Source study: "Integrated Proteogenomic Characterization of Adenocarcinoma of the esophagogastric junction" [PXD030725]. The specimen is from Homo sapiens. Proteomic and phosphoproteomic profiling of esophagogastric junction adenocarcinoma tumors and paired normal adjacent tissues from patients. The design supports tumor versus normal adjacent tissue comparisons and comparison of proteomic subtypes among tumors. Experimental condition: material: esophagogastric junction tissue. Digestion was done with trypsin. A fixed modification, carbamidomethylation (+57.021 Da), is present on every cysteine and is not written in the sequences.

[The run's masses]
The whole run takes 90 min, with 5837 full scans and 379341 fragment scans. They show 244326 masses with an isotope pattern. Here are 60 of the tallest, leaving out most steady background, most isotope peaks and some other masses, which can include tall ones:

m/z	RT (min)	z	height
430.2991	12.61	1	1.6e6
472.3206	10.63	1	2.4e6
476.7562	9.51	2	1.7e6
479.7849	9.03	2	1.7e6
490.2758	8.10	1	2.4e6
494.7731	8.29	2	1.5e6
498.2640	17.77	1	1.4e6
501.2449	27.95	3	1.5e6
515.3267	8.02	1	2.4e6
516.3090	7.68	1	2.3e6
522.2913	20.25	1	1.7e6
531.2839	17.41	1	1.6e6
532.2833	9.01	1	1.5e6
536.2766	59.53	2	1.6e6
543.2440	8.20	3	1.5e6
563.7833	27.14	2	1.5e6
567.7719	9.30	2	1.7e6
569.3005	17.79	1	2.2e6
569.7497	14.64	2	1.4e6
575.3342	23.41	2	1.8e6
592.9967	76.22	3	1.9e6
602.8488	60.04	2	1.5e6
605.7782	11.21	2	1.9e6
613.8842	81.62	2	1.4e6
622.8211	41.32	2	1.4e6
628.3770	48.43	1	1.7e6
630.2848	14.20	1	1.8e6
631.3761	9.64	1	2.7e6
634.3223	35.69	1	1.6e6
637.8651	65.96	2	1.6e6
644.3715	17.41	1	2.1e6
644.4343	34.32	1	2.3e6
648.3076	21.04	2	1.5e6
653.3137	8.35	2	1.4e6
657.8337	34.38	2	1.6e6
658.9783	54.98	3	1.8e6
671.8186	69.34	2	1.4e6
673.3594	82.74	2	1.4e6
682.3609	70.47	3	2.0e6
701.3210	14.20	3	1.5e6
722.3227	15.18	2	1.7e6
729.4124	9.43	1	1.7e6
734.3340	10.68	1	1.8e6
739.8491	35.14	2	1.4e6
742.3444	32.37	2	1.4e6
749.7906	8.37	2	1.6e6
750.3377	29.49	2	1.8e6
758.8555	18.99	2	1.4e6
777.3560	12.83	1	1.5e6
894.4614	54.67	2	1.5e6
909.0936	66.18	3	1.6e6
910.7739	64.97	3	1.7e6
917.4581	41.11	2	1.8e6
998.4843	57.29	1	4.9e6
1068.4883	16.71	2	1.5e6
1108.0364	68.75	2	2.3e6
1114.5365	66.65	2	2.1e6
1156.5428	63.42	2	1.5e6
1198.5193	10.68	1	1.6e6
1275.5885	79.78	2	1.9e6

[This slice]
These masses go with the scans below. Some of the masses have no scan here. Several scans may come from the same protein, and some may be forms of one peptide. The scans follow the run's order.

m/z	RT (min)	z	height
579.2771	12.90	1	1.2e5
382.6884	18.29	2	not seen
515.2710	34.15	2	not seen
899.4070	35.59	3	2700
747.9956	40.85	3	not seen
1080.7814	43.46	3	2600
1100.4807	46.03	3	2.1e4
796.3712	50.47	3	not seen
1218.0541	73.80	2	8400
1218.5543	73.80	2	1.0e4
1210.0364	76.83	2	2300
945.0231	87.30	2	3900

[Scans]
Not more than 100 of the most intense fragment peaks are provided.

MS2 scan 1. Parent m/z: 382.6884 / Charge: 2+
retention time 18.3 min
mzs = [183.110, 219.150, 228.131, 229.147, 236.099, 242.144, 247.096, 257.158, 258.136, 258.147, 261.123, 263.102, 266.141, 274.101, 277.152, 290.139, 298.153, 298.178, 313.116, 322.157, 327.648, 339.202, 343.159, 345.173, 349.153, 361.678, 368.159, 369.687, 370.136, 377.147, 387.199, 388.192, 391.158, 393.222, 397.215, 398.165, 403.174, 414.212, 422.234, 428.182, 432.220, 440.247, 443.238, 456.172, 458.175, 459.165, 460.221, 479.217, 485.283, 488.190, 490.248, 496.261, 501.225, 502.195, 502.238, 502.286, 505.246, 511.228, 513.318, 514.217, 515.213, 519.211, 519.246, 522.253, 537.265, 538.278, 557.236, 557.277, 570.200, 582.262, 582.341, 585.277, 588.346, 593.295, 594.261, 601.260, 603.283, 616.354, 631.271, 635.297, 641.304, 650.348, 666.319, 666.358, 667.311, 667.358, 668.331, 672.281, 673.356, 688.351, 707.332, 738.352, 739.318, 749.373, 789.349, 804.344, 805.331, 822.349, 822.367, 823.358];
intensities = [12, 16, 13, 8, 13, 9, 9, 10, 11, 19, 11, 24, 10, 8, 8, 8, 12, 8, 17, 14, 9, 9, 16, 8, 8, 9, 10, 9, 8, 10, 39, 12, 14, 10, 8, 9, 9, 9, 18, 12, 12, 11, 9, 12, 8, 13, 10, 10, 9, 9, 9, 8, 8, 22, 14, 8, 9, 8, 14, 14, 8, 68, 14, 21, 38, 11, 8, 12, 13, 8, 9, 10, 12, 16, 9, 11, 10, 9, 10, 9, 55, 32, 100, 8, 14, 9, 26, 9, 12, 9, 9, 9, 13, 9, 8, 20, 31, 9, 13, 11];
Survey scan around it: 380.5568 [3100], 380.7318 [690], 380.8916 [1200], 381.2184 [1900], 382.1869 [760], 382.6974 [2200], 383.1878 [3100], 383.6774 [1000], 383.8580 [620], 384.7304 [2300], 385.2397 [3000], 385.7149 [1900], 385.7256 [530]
Call: unassigned

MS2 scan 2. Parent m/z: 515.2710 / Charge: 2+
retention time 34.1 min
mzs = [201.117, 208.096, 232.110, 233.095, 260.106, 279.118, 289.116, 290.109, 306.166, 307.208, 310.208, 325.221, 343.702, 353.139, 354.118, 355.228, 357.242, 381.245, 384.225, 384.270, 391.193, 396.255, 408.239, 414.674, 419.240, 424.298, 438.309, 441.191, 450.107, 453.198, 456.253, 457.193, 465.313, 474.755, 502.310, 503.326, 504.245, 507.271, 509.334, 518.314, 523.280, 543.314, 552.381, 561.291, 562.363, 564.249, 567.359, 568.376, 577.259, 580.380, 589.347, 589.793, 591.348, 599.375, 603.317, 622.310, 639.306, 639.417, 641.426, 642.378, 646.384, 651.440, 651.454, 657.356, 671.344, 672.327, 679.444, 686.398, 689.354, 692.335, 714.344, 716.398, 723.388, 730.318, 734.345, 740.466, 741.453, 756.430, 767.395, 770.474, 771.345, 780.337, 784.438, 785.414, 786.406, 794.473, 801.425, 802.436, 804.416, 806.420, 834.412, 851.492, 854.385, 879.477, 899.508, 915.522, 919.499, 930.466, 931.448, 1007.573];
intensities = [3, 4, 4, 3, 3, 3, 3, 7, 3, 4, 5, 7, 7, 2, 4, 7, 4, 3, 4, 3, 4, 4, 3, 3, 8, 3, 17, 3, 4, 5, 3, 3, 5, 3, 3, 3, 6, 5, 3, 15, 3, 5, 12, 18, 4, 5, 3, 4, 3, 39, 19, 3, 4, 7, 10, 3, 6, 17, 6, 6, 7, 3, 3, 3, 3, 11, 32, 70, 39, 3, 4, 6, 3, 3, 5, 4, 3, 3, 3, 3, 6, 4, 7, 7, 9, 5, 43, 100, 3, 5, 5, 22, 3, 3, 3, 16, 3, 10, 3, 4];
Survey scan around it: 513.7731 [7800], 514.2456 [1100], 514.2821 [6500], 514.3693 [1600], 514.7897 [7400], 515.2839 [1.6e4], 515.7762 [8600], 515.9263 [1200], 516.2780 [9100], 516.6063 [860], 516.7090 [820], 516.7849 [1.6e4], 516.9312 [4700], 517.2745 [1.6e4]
Call: VEDPAVIMR [99%]
From: Rho GTPase-activating protein 25 (ARHGAP25, P42331)
Matched peaks: 419.240 [y3] | 518.314 [y4] | 589.347 [y5] | 686.398 [y6] | 343.702 [y6 2+] | 801.425 [y7] | 930.466 [y8] | 441.191 [b4] | 381.245 [internal PAVI]

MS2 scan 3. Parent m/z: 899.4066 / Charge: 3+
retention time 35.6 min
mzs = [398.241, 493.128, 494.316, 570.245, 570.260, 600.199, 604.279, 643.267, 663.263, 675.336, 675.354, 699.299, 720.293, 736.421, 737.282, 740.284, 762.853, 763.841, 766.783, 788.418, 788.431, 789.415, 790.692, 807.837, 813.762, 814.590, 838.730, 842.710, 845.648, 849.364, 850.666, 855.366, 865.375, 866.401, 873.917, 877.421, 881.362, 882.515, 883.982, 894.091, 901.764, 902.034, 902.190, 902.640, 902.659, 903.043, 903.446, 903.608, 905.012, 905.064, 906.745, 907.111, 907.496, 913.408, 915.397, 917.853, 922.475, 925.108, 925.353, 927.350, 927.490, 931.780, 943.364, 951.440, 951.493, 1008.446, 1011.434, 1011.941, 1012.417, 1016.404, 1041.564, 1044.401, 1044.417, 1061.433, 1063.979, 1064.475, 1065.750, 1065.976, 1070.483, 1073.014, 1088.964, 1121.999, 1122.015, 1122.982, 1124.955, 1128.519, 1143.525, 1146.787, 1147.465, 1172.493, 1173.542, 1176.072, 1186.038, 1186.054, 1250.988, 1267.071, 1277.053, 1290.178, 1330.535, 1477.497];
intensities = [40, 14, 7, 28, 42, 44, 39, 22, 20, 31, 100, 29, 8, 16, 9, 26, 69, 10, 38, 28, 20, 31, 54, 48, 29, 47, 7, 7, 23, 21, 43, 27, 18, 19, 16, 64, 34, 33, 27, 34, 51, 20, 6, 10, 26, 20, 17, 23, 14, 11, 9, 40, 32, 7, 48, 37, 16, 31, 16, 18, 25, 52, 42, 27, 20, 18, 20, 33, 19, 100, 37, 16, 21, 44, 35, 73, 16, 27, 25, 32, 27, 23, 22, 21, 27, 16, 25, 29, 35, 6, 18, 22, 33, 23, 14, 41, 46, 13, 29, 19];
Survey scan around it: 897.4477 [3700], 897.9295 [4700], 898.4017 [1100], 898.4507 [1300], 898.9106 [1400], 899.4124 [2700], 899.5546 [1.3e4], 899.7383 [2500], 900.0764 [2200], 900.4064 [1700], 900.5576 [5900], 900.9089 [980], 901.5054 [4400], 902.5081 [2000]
Call: YYKDEEDTKPQGCMYLPGCTIK [90%]
From: Rho GTPase-activating protein 25 (ARHGAP25, P42331)
Matched peaks: 675.354 [y6] | 788.431 [y7] | 951.493 [y8] | 762.853 [y13 2+] | 877.421 [y15 2+] | 1063.979 [y18 2+] | 790.692 [y20 3+] | 1267.071 [y21 2+] | 570.260 [b4] | 699.299 [b5] | 943.364 [b7] | 1044.417 [b8] | 1172.493 [b9] | 807.837 [b13 2+] | 1011.434 [b16 2+] | 925.353 [b7-H2O] | 1011.941 [b16 2+ 13C] | 1064.475 [y18 2+ 13C]

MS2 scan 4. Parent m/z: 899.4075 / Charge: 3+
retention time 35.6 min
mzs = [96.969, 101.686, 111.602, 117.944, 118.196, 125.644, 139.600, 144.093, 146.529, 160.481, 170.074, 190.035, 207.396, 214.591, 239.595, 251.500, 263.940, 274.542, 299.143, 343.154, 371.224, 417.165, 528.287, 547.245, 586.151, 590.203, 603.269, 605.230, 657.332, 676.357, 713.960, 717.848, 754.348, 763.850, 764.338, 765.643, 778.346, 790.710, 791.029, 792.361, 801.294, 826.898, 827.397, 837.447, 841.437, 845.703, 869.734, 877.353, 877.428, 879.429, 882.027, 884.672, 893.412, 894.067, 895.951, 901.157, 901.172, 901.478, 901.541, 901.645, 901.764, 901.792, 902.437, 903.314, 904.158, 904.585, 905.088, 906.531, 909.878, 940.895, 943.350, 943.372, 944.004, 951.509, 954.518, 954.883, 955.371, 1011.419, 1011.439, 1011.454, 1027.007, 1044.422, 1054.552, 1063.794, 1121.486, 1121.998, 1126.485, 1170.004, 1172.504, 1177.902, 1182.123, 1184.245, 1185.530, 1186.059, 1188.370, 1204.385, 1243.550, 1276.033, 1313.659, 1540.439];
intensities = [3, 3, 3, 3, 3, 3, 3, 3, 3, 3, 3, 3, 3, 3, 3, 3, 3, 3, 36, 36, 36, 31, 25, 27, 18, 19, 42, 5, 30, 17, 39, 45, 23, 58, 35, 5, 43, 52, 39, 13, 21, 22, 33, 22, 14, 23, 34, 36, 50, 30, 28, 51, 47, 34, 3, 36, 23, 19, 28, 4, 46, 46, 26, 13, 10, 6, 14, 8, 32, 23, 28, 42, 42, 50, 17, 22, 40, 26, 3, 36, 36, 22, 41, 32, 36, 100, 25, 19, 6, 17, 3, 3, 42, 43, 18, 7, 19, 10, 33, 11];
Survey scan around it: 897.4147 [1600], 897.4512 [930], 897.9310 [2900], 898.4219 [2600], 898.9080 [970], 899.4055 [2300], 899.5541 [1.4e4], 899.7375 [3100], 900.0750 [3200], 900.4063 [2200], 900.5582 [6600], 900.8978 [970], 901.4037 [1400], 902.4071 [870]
Call: YYKDEEDTKPQGCMYLPGCTIK [40%] / another sequence or form [60%]
From: Rho GTPase-activating protein 25 (ARHGAP25, P42331), if the peptide is right
Matched peaks: 951.509 [y8] | 826.898 [y14 2+] | 877.428 [y15 2+] | 1121.486 [y19 2+] | 1185.530 [y20 2+] | 943.372 [b7] | 1044.422 [b8] | 1172.504 [b9] | 954.883 [b15 2+] | 1011.439 [b16 2+] | 657.332 [y6-H2O] | 754.348 [y13-NH3 2+] | 299.143 [a2] | 893.412 [p-H2O 3+] | 827.397 [y14 2+ 13C]

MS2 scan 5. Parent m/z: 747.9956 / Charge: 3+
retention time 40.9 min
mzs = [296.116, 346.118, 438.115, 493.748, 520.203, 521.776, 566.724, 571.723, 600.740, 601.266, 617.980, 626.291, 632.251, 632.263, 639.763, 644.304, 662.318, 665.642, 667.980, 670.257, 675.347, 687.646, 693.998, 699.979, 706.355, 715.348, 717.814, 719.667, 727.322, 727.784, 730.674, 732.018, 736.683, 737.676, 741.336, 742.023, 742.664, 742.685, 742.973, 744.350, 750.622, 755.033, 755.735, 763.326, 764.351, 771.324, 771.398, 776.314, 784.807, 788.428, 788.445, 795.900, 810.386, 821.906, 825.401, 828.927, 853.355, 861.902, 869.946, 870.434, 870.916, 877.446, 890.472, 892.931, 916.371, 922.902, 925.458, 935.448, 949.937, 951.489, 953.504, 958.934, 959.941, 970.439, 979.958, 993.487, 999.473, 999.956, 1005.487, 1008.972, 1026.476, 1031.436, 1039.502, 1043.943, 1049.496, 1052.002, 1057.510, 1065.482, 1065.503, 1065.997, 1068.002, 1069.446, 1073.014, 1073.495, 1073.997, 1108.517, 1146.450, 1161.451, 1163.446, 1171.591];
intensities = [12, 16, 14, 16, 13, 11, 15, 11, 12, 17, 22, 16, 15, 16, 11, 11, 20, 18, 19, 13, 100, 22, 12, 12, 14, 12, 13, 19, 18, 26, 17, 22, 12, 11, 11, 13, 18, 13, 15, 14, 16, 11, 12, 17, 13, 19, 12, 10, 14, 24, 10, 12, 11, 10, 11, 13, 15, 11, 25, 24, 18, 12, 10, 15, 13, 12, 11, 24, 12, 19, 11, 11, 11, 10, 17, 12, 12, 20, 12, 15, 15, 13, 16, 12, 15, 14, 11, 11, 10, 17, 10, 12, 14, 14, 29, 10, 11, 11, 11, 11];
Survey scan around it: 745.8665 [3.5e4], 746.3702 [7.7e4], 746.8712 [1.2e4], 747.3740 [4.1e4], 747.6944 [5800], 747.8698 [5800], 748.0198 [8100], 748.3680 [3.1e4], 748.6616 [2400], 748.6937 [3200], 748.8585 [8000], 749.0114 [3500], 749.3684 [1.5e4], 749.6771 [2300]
Relative to scan 3, this peptide measures about 454.23 Da lighter. Shared peaks include scan 3's y6, y7 and y8.
Call: DEEDTKPQGCMYLPGCTIK [60%] / another sequence or form [40%]
From: Rho GTPase-activating protein 25 (ARHGAP25, P42331), if the peptide is right
Matched peaks: 675.347 [y6] | 788.428 [y7] | 951.489 [y8] | 999.473 [y17 2+] | 727.784 [b12 2+] | 771.398 [y7-NH3] | 1065.503 [y9-NH3] | 571.723 [b10-H2O 2+] | 346.118 [a3]

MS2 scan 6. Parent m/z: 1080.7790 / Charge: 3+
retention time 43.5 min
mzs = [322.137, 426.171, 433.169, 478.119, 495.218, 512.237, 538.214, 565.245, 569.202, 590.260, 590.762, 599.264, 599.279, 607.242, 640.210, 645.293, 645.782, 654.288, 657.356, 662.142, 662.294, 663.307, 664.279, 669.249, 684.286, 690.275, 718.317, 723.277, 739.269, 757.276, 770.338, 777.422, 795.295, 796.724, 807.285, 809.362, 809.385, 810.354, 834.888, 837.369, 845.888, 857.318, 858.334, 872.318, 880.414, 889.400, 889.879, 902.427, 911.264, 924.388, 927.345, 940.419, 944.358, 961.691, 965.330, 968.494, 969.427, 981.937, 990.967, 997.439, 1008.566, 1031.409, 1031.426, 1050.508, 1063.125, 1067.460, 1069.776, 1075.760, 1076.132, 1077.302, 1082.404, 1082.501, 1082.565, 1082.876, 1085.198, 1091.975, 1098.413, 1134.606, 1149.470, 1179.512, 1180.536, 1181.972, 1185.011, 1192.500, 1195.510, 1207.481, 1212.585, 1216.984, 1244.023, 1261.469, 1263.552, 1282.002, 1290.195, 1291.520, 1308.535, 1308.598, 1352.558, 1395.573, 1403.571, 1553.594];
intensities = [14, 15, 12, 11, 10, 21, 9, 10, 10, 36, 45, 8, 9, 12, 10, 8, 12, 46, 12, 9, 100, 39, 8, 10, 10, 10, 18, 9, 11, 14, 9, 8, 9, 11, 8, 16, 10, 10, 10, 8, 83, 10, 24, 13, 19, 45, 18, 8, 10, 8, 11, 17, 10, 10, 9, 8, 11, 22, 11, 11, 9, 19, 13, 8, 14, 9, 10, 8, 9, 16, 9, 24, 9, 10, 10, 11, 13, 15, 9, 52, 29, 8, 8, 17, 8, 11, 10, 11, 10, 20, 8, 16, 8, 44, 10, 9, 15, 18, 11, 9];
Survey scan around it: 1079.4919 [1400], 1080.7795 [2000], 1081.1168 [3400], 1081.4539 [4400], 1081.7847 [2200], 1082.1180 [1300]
Call: TDSFSSMTSDSDTTSPTGQQPSDAFPEDSSK [99%]
From: Rho GTPase-activating protein 25 (ARHGAP25, P42331)
Matched peaks: 565.245 [y5] | 662.294 [y6] | 809.362 [y7] | 880.414 [y8] | 1179.512 [y11] | 590.260 [y11 2+] | 654.288 [y12 2+] | 718.317 [y13 2+] | 845.888 [y16 2+] | 889.400 [y17 2+] | 1192.500 [y23 2+] | 1308.535 [y25 2+] | 1395.573 [y27 2+] | 538.214 [b5] | 857.318 [b8] | 944.358 [b9] | 1261.469 [b12] | 645.293 [y12-H2O 2+] | 645.782 [y12-NH3 2+] | 837.369 [y16-NH3 2+] | 981.937 [y19-NH3 2+] | 433.169 [b4-H2O] | 607.242 [b6-H2O] | 322.137 [internal SFS] | 590.762 [y11 2+ 13C]

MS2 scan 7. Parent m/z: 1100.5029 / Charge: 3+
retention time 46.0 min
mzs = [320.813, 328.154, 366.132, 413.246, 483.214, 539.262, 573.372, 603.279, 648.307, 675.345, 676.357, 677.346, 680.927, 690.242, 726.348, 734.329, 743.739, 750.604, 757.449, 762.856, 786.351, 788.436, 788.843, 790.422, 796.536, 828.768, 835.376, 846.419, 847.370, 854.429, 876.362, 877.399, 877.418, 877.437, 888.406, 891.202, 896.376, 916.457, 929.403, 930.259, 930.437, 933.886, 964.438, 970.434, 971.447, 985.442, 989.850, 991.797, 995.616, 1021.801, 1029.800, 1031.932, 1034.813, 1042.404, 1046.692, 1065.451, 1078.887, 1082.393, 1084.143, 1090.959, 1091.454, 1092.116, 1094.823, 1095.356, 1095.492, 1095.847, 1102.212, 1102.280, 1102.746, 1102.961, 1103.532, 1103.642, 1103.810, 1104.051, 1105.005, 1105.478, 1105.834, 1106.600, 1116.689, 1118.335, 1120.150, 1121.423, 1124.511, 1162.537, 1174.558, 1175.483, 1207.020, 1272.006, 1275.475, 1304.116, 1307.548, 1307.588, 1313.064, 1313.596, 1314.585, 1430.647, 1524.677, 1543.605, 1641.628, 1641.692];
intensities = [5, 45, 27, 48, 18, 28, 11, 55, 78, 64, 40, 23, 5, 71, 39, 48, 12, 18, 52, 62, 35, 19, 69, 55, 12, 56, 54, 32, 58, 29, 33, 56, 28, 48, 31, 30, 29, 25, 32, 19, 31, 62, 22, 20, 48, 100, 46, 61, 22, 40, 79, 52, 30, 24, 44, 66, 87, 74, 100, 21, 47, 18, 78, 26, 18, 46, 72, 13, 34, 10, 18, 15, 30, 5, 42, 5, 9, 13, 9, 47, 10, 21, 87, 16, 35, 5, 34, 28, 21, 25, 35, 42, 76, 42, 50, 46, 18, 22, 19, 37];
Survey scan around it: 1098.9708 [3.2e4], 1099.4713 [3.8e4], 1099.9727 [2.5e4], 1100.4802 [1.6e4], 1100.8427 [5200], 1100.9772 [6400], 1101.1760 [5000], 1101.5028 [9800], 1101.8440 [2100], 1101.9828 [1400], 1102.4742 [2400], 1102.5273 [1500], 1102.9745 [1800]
Relative to scan 3, this peptide measures about 603.29 Da heavier. Recurring here: that scan's y6, y7, y13 2+ and y15 2+. Shifted by that mass, divided by the ion's charge: that scan's b16 2+ to 1313.064 (b21 2+ here).
Call: AQQLYYYKDEEDTKPQGCMYLPGCTIK [60%] / another sequence or form [40%]
From: Rho GTPase-activating protein 25 (ARHGAP25, P42331), if the peptide is right
Matched peaks: 675.345 [y6] | 788.436 [y7] | 1524.677 [y13] | 762.856 [y13 2+] | 877.418 [y15 2+] | 328.154 [b3] | 930.437 [b7] | 888.406 [b14 2+] | 1313.064 [b21 2+] | 1094.823 [p-NH3 3+]

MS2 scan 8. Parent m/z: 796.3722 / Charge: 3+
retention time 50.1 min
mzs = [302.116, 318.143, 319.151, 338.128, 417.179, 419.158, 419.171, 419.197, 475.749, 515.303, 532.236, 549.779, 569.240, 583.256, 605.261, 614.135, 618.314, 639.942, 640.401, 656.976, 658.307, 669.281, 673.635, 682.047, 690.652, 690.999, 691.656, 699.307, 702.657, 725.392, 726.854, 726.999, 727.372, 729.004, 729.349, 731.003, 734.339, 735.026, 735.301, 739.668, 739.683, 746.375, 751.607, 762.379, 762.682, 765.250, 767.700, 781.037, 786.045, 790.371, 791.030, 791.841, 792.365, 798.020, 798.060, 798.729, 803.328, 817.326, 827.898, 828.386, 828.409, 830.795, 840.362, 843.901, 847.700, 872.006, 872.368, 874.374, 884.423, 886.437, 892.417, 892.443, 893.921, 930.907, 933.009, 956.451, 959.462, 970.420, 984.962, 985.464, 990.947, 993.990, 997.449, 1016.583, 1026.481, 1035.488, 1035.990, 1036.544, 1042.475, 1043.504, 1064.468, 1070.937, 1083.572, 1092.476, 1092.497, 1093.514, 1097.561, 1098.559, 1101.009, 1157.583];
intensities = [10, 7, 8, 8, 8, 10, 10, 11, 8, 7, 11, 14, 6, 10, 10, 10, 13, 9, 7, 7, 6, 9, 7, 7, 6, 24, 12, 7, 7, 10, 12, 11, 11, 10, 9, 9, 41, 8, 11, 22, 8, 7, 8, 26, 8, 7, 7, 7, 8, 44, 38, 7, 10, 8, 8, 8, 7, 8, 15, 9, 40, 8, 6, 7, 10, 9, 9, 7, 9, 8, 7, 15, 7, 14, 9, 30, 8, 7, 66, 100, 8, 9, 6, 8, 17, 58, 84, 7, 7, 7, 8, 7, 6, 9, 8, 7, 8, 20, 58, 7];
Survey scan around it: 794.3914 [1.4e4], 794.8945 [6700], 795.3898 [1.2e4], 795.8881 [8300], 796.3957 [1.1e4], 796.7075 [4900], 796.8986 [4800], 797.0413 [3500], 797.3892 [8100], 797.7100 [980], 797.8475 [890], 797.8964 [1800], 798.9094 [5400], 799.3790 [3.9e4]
Call: SVMTGEQMAAFHPSSTPNPLER [99%]
From: Rho GTPase-activating protein 25 (ARHGAP25, P42331)
Matched peaks: 725.392 [y6] | 1097.561 [y10] | 726.854 [y13 2+] | 762.379 [y14 2+] | 827.898 [y15 2+] | 956.451 [y17 2+] | 984.962 [y18 2+] | 1035.488 [y19 2+] | 1101.009 [y20 2+] | 734.339 [y20 3+] | 318.143 [b3] | 419.197 [b4] | 605.261 [b6] | 1042.475 [b20 2+] | 1026.481 [y19-H2O 2+] | 1092.497 [y20-NH3 2+] | 790.371 [p-H2O 3+] | 419.158 [internal MTGE] | 985.464 [y18 2+ 13C] | 1035.990 [y19 2+ 13C]

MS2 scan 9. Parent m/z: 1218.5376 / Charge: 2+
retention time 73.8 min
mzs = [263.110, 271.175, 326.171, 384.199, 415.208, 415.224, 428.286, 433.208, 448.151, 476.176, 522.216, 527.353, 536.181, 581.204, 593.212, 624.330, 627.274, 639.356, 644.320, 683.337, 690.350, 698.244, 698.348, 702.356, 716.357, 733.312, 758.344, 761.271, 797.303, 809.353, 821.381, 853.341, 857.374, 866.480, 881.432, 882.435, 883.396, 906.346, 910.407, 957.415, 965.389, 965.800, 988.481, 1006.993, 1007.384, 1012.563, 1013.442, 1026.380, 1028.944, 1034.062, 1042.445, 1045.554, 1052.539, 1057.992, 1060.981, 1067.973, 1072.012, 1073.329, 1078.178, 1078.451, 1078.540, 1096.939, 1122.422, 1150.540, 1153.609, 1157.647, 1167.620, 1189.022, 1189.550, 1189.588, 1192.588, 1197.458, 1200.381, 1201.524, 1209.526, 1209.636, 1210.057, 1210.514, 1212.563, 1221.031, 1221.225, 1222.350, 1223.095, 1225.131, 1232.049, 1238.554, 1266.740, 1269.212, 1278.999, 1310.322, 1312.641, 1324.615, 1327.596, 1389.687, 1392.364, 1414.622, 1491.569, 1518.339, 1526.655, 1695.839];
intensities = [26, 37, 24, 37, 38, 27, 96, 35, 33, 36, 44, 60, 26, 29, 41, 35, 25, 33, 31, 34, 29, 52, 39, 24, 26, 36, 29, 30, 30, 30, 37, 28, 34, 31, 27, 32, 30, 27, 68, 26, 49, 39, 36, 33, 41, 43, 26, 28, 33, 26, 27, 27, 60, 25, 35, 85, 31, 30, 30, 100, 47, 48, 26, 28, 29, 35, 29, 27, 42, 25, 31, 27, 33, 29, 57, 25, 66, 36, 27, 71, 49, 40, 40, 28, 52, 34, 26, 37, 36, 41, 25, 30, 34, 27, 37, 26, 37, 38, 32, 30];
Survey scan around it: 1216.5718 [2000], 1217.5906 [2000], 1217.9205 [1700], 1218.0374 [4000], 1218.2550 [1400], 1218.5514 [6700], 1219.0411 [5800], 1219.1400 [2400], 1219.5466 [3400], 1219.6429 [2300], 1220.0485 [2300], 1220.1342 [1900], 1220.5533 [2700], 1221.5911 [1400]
Call: M[+15.9949]GQDSYVLMASSQAEMEEWVK with an M+1 precursor [35%] / M[+15.9949]GQDSYVLMASSQ[+0.9840]AEMEEWVK [15%] / another sequence or form [50%]
A deamidated peptide is hard to tell from a heavier isotope of the unmodified one.
From: Rho GTPase-activating protein 25 (ARHGAP25, P42331), if the peptide is right
Matched peaks, assuming the first: 690.350 [y5] | 821.381 [y6] | 448.151 [b4] | 698.244 [b6] | 797.303 [b7] | 910.407 [b8] | 1414.622 [b13] | 733.312 [b7-CH4SO] | 1209.526 [p-NH3 2+]

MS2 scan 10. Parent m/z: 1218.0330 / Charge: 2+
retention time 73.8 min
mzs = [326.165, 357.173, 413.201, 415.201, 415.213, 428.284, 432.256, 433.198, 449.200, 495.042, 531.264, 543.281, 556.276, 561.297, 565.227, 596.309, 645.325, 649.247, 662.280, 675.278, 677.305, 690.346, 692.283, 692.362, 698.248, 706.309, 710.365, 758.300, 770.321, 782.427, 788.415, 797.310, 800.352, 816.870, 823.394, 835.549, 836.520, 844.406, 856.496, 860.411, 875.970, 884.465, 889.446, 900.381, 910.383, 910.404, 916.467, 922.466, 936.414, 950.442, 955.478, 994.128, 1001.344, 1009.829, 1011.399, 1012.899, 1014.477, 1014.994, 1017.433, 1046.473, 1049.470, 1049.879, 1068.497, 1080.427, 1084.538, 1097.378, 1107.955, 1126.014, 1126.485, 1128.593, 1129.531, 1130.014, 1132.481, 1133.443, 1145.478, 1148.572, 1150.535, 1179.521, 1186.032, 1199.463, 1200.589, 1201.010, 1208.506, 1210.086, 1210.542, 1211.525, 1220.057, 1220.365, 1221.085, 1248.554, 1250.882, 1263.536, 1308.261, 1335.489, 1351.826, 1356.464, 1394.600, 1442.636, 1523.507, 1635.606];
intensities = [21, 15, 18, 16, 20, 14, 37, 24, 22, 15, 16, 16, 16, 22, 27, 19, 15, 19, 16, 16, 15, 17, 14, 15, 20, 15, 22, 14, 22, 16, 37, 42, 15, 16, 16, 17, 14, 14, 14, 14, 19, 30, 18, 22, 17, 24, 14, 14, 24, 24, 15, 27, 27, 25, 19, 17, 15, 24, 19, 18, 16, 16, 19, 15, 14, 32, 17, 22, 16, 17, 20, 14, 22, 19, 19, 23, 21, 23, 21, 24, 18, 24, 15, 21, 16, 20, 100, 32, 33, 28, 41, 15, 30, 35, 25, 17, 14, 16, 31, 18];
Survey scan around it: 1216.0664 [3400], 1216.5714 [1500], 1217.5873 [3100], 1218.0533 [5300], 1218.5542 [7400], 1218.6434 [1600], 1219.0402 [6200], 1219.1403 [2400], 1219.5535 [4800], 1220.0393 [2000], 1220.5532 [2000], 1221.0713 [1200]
Call: M[+15.9949]GQDSYVLMASSQAEMEEWVK [90%]
From: Rho GTPase-activating protein 25 (ARHGAP25, P42331)
Matched peaks: 432.256 [y3] | 561.297 [y4] | 690.346 [y5] | 950.442 [y7] | 1394.600 [y12] | 698.248 [b6] | 797.310 [b7] | 910.404 [b8] | 1132.481 [y9-NH3] | 860.411 [y15-H2O 2+] | 1186.032 [p-CH4SO 2+]

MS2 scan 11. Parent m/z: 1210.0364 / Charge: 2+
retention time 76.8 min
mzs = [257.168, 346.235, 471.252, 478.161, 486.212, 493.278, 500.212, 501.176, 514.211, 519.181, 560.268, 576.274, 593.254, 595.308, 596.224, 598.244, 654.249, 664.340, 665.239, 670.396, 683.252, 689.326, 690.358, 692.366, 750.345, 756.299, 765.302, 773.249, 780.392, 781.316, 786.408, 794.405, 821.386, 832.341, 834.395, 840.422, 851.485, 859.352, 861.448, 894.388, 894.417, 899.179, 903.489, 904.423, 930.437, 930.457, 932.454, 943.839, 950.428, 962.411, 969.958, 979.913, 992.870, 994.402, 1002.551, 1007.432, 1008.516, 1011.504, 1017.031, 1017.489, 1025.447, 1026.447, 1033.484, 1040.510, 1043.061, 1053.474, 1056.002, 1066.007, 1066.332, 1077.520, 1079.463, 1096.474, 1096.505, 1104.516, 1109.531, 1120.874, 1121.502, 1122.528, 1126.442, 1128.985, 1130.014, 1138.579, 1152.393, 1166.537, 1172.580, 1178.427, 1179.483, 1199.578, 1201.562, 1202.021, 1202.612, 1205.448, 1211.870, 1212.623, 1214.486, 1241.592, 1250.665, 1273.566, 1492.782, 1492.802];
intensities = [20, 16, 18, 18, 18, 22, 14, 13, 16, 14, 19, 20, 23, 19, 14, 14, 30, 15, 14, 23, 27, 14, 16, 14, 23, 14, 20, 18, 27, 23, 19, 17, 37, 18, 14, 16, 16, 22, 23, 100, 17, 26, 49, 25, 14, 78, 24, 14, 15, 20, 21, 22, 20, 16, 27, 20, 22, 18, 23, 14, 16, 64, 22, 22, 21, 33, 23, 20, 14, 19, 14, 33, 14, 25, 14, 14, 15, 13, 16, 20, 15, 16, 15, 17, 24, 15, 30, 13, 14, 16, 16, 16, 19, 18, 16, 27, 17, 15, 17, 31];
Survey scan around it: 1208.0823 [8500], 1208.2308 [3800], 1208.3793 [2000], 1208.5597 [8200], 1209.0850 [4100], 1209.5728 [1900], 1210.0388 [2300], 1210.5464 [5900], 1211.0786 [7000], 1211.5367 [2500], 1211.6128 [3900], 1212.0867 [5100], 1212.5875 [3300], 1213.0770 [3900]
Relative to scan 10, this peptide measures about 15.99 Da lighter. The peaks in common include scan 10's y5 and y7. Shifted by that mass: scan 10's b7 to 781.316, b8 to 894.417.
Call: MGQDSYVLMASSQAEMEEWVK [90%]
From: Rho GTPase-activating protein 25 (ARHGAP25, P42331)
Matched peaks: 690.358 [y5] | 821.386 [y6] | 950.428 [y7] | 519.181 [b5] | 781.316 [b7] | 894.417 [b8] | 1025.447 [b9] | 1096.474 [b10] | 501.176 [b5-H2O] | 1007.432 [b9-H2O] | 1079.463 [b10-NH3]

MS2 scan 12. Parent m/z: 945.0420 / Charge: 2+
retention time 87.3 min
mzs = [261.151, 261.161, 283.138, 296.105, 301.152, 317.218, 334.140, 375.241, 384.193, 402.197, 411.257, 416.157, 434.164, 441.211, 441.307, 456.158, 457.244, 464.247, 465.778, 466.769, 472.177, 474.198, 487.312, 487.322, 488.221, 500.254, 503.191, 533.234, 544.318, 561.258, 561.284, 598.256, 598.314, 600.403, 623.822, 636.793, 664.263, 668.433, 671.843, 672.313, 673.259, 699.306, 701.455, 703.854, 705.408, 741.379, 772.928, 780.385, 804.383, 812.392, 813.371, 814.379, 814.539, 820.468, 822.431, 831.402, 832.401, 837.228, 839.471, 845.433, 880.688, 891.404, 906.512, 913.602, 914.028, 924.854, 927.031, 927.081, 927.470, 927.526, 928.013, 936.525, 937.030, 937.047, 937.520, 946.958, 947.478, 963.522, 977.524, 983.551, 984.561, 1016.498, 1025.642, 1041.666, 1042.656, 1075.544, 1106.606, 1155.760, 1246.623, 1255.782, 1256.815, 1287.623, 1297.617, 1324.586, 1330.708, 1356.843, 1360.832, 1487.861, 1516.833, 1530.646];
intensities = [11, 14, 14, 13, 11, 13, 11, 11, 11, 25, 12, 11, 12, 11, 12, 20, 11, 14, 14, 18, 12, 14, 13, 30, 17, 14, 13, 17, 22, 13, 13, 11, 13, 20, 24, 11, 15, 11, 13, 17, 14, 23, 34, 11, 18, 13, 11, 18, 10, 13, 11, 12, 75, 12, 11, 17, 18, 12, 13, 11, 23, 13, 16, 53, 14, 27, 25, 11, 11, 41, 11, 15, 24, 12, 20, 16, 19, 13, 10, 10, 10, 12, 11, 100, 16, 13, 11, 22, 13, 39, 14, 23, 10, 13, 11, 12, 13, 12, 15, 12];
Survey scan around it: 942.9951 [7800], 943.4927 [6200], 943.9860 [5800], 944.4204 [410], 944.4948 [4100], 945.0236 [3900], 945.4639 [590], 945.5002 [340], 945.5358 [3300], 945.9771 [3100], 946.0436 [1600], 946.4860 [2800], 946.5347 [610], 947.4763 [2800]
Call: VNSTMTTLQVLTLLLNK [99%]
From: Ras association domain-containing protein 4 (RASSF4, Q9H2L5)
Matched peaks: 261.151 [y2] | 487.322 [y4] | 600.403 [y5] | 701.455 [y6] | 814.539 [y7] | 913.602 [y8] | 1041.666 [y9] | 1255.782 [y11] | 1356.843 [y12] | 1487.861 [y13] | 301.152 [b3] | 402.197 [b4] | 533.234 [b5] | 1075.544 [b10] | 283.138 [b3-H2O] | 384.193 [b4-H2O] | 831.402 [b8-NH3] | 936.525 [p-NH3 2+] | 334.140 [internal TMT] | 441.307 [internal LTLL] | 937.030 [p-NH3 2+ 13C]

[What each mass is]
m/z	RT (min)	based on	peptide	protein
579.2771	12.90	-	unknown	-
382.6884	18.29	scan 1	unknown	-
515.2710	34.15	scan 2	VEDPAVIMR	ARHGAP25
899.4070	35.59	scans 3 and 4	YYKDEEDTKPQGCMYLPGCTIK	ARHGAP25
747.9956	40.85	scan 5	DEEDTKPQGCMYLPGCTIK (uncertain)	ARHGAP25, if the peptide is right
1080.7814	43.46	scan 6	TDSFSSMTSDSDTTSPTGQQPSDAFPEDSSK	ARHGAP25
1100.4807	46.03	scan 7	AQQLYYYKDEEDTKPQGCMYLPGCTIK (uncertain)	ARHGAP25, if the peptide is right
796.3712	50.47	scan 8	SVMTGEQMAAFHPSSTPNPLER	ARHGAP25
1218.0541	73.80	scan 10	M[+15.9949]GQDSYVLMASSQAEMEEWVK	ARHGAP25
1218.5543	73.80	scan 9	M[+15.9949]GQDSYVLMASSQAEMEEWVK with an M+1 precursor (only a guess)	ARHGAP25, if the peptide is right
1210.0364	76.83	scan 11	MGQDSYVLMASSQAEMEEWVK	ARHGAP25
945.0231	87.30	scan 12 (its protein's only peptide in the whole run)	VNSTMTTLQVLTLLLNK	RASSF4 (rests on one peptide)

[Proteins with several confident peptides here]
- Scans 2, 3, 6, 8, 10 and 11: 5 peptides of Rho GTPase-activating protein 25 (ARHGAP25, P42331). These scans cover residues 25-46, 77-98, 124-144, 325-333 and 393-423 of its 645 residues. Scans 4, 5, 7 and 9 may belong here too.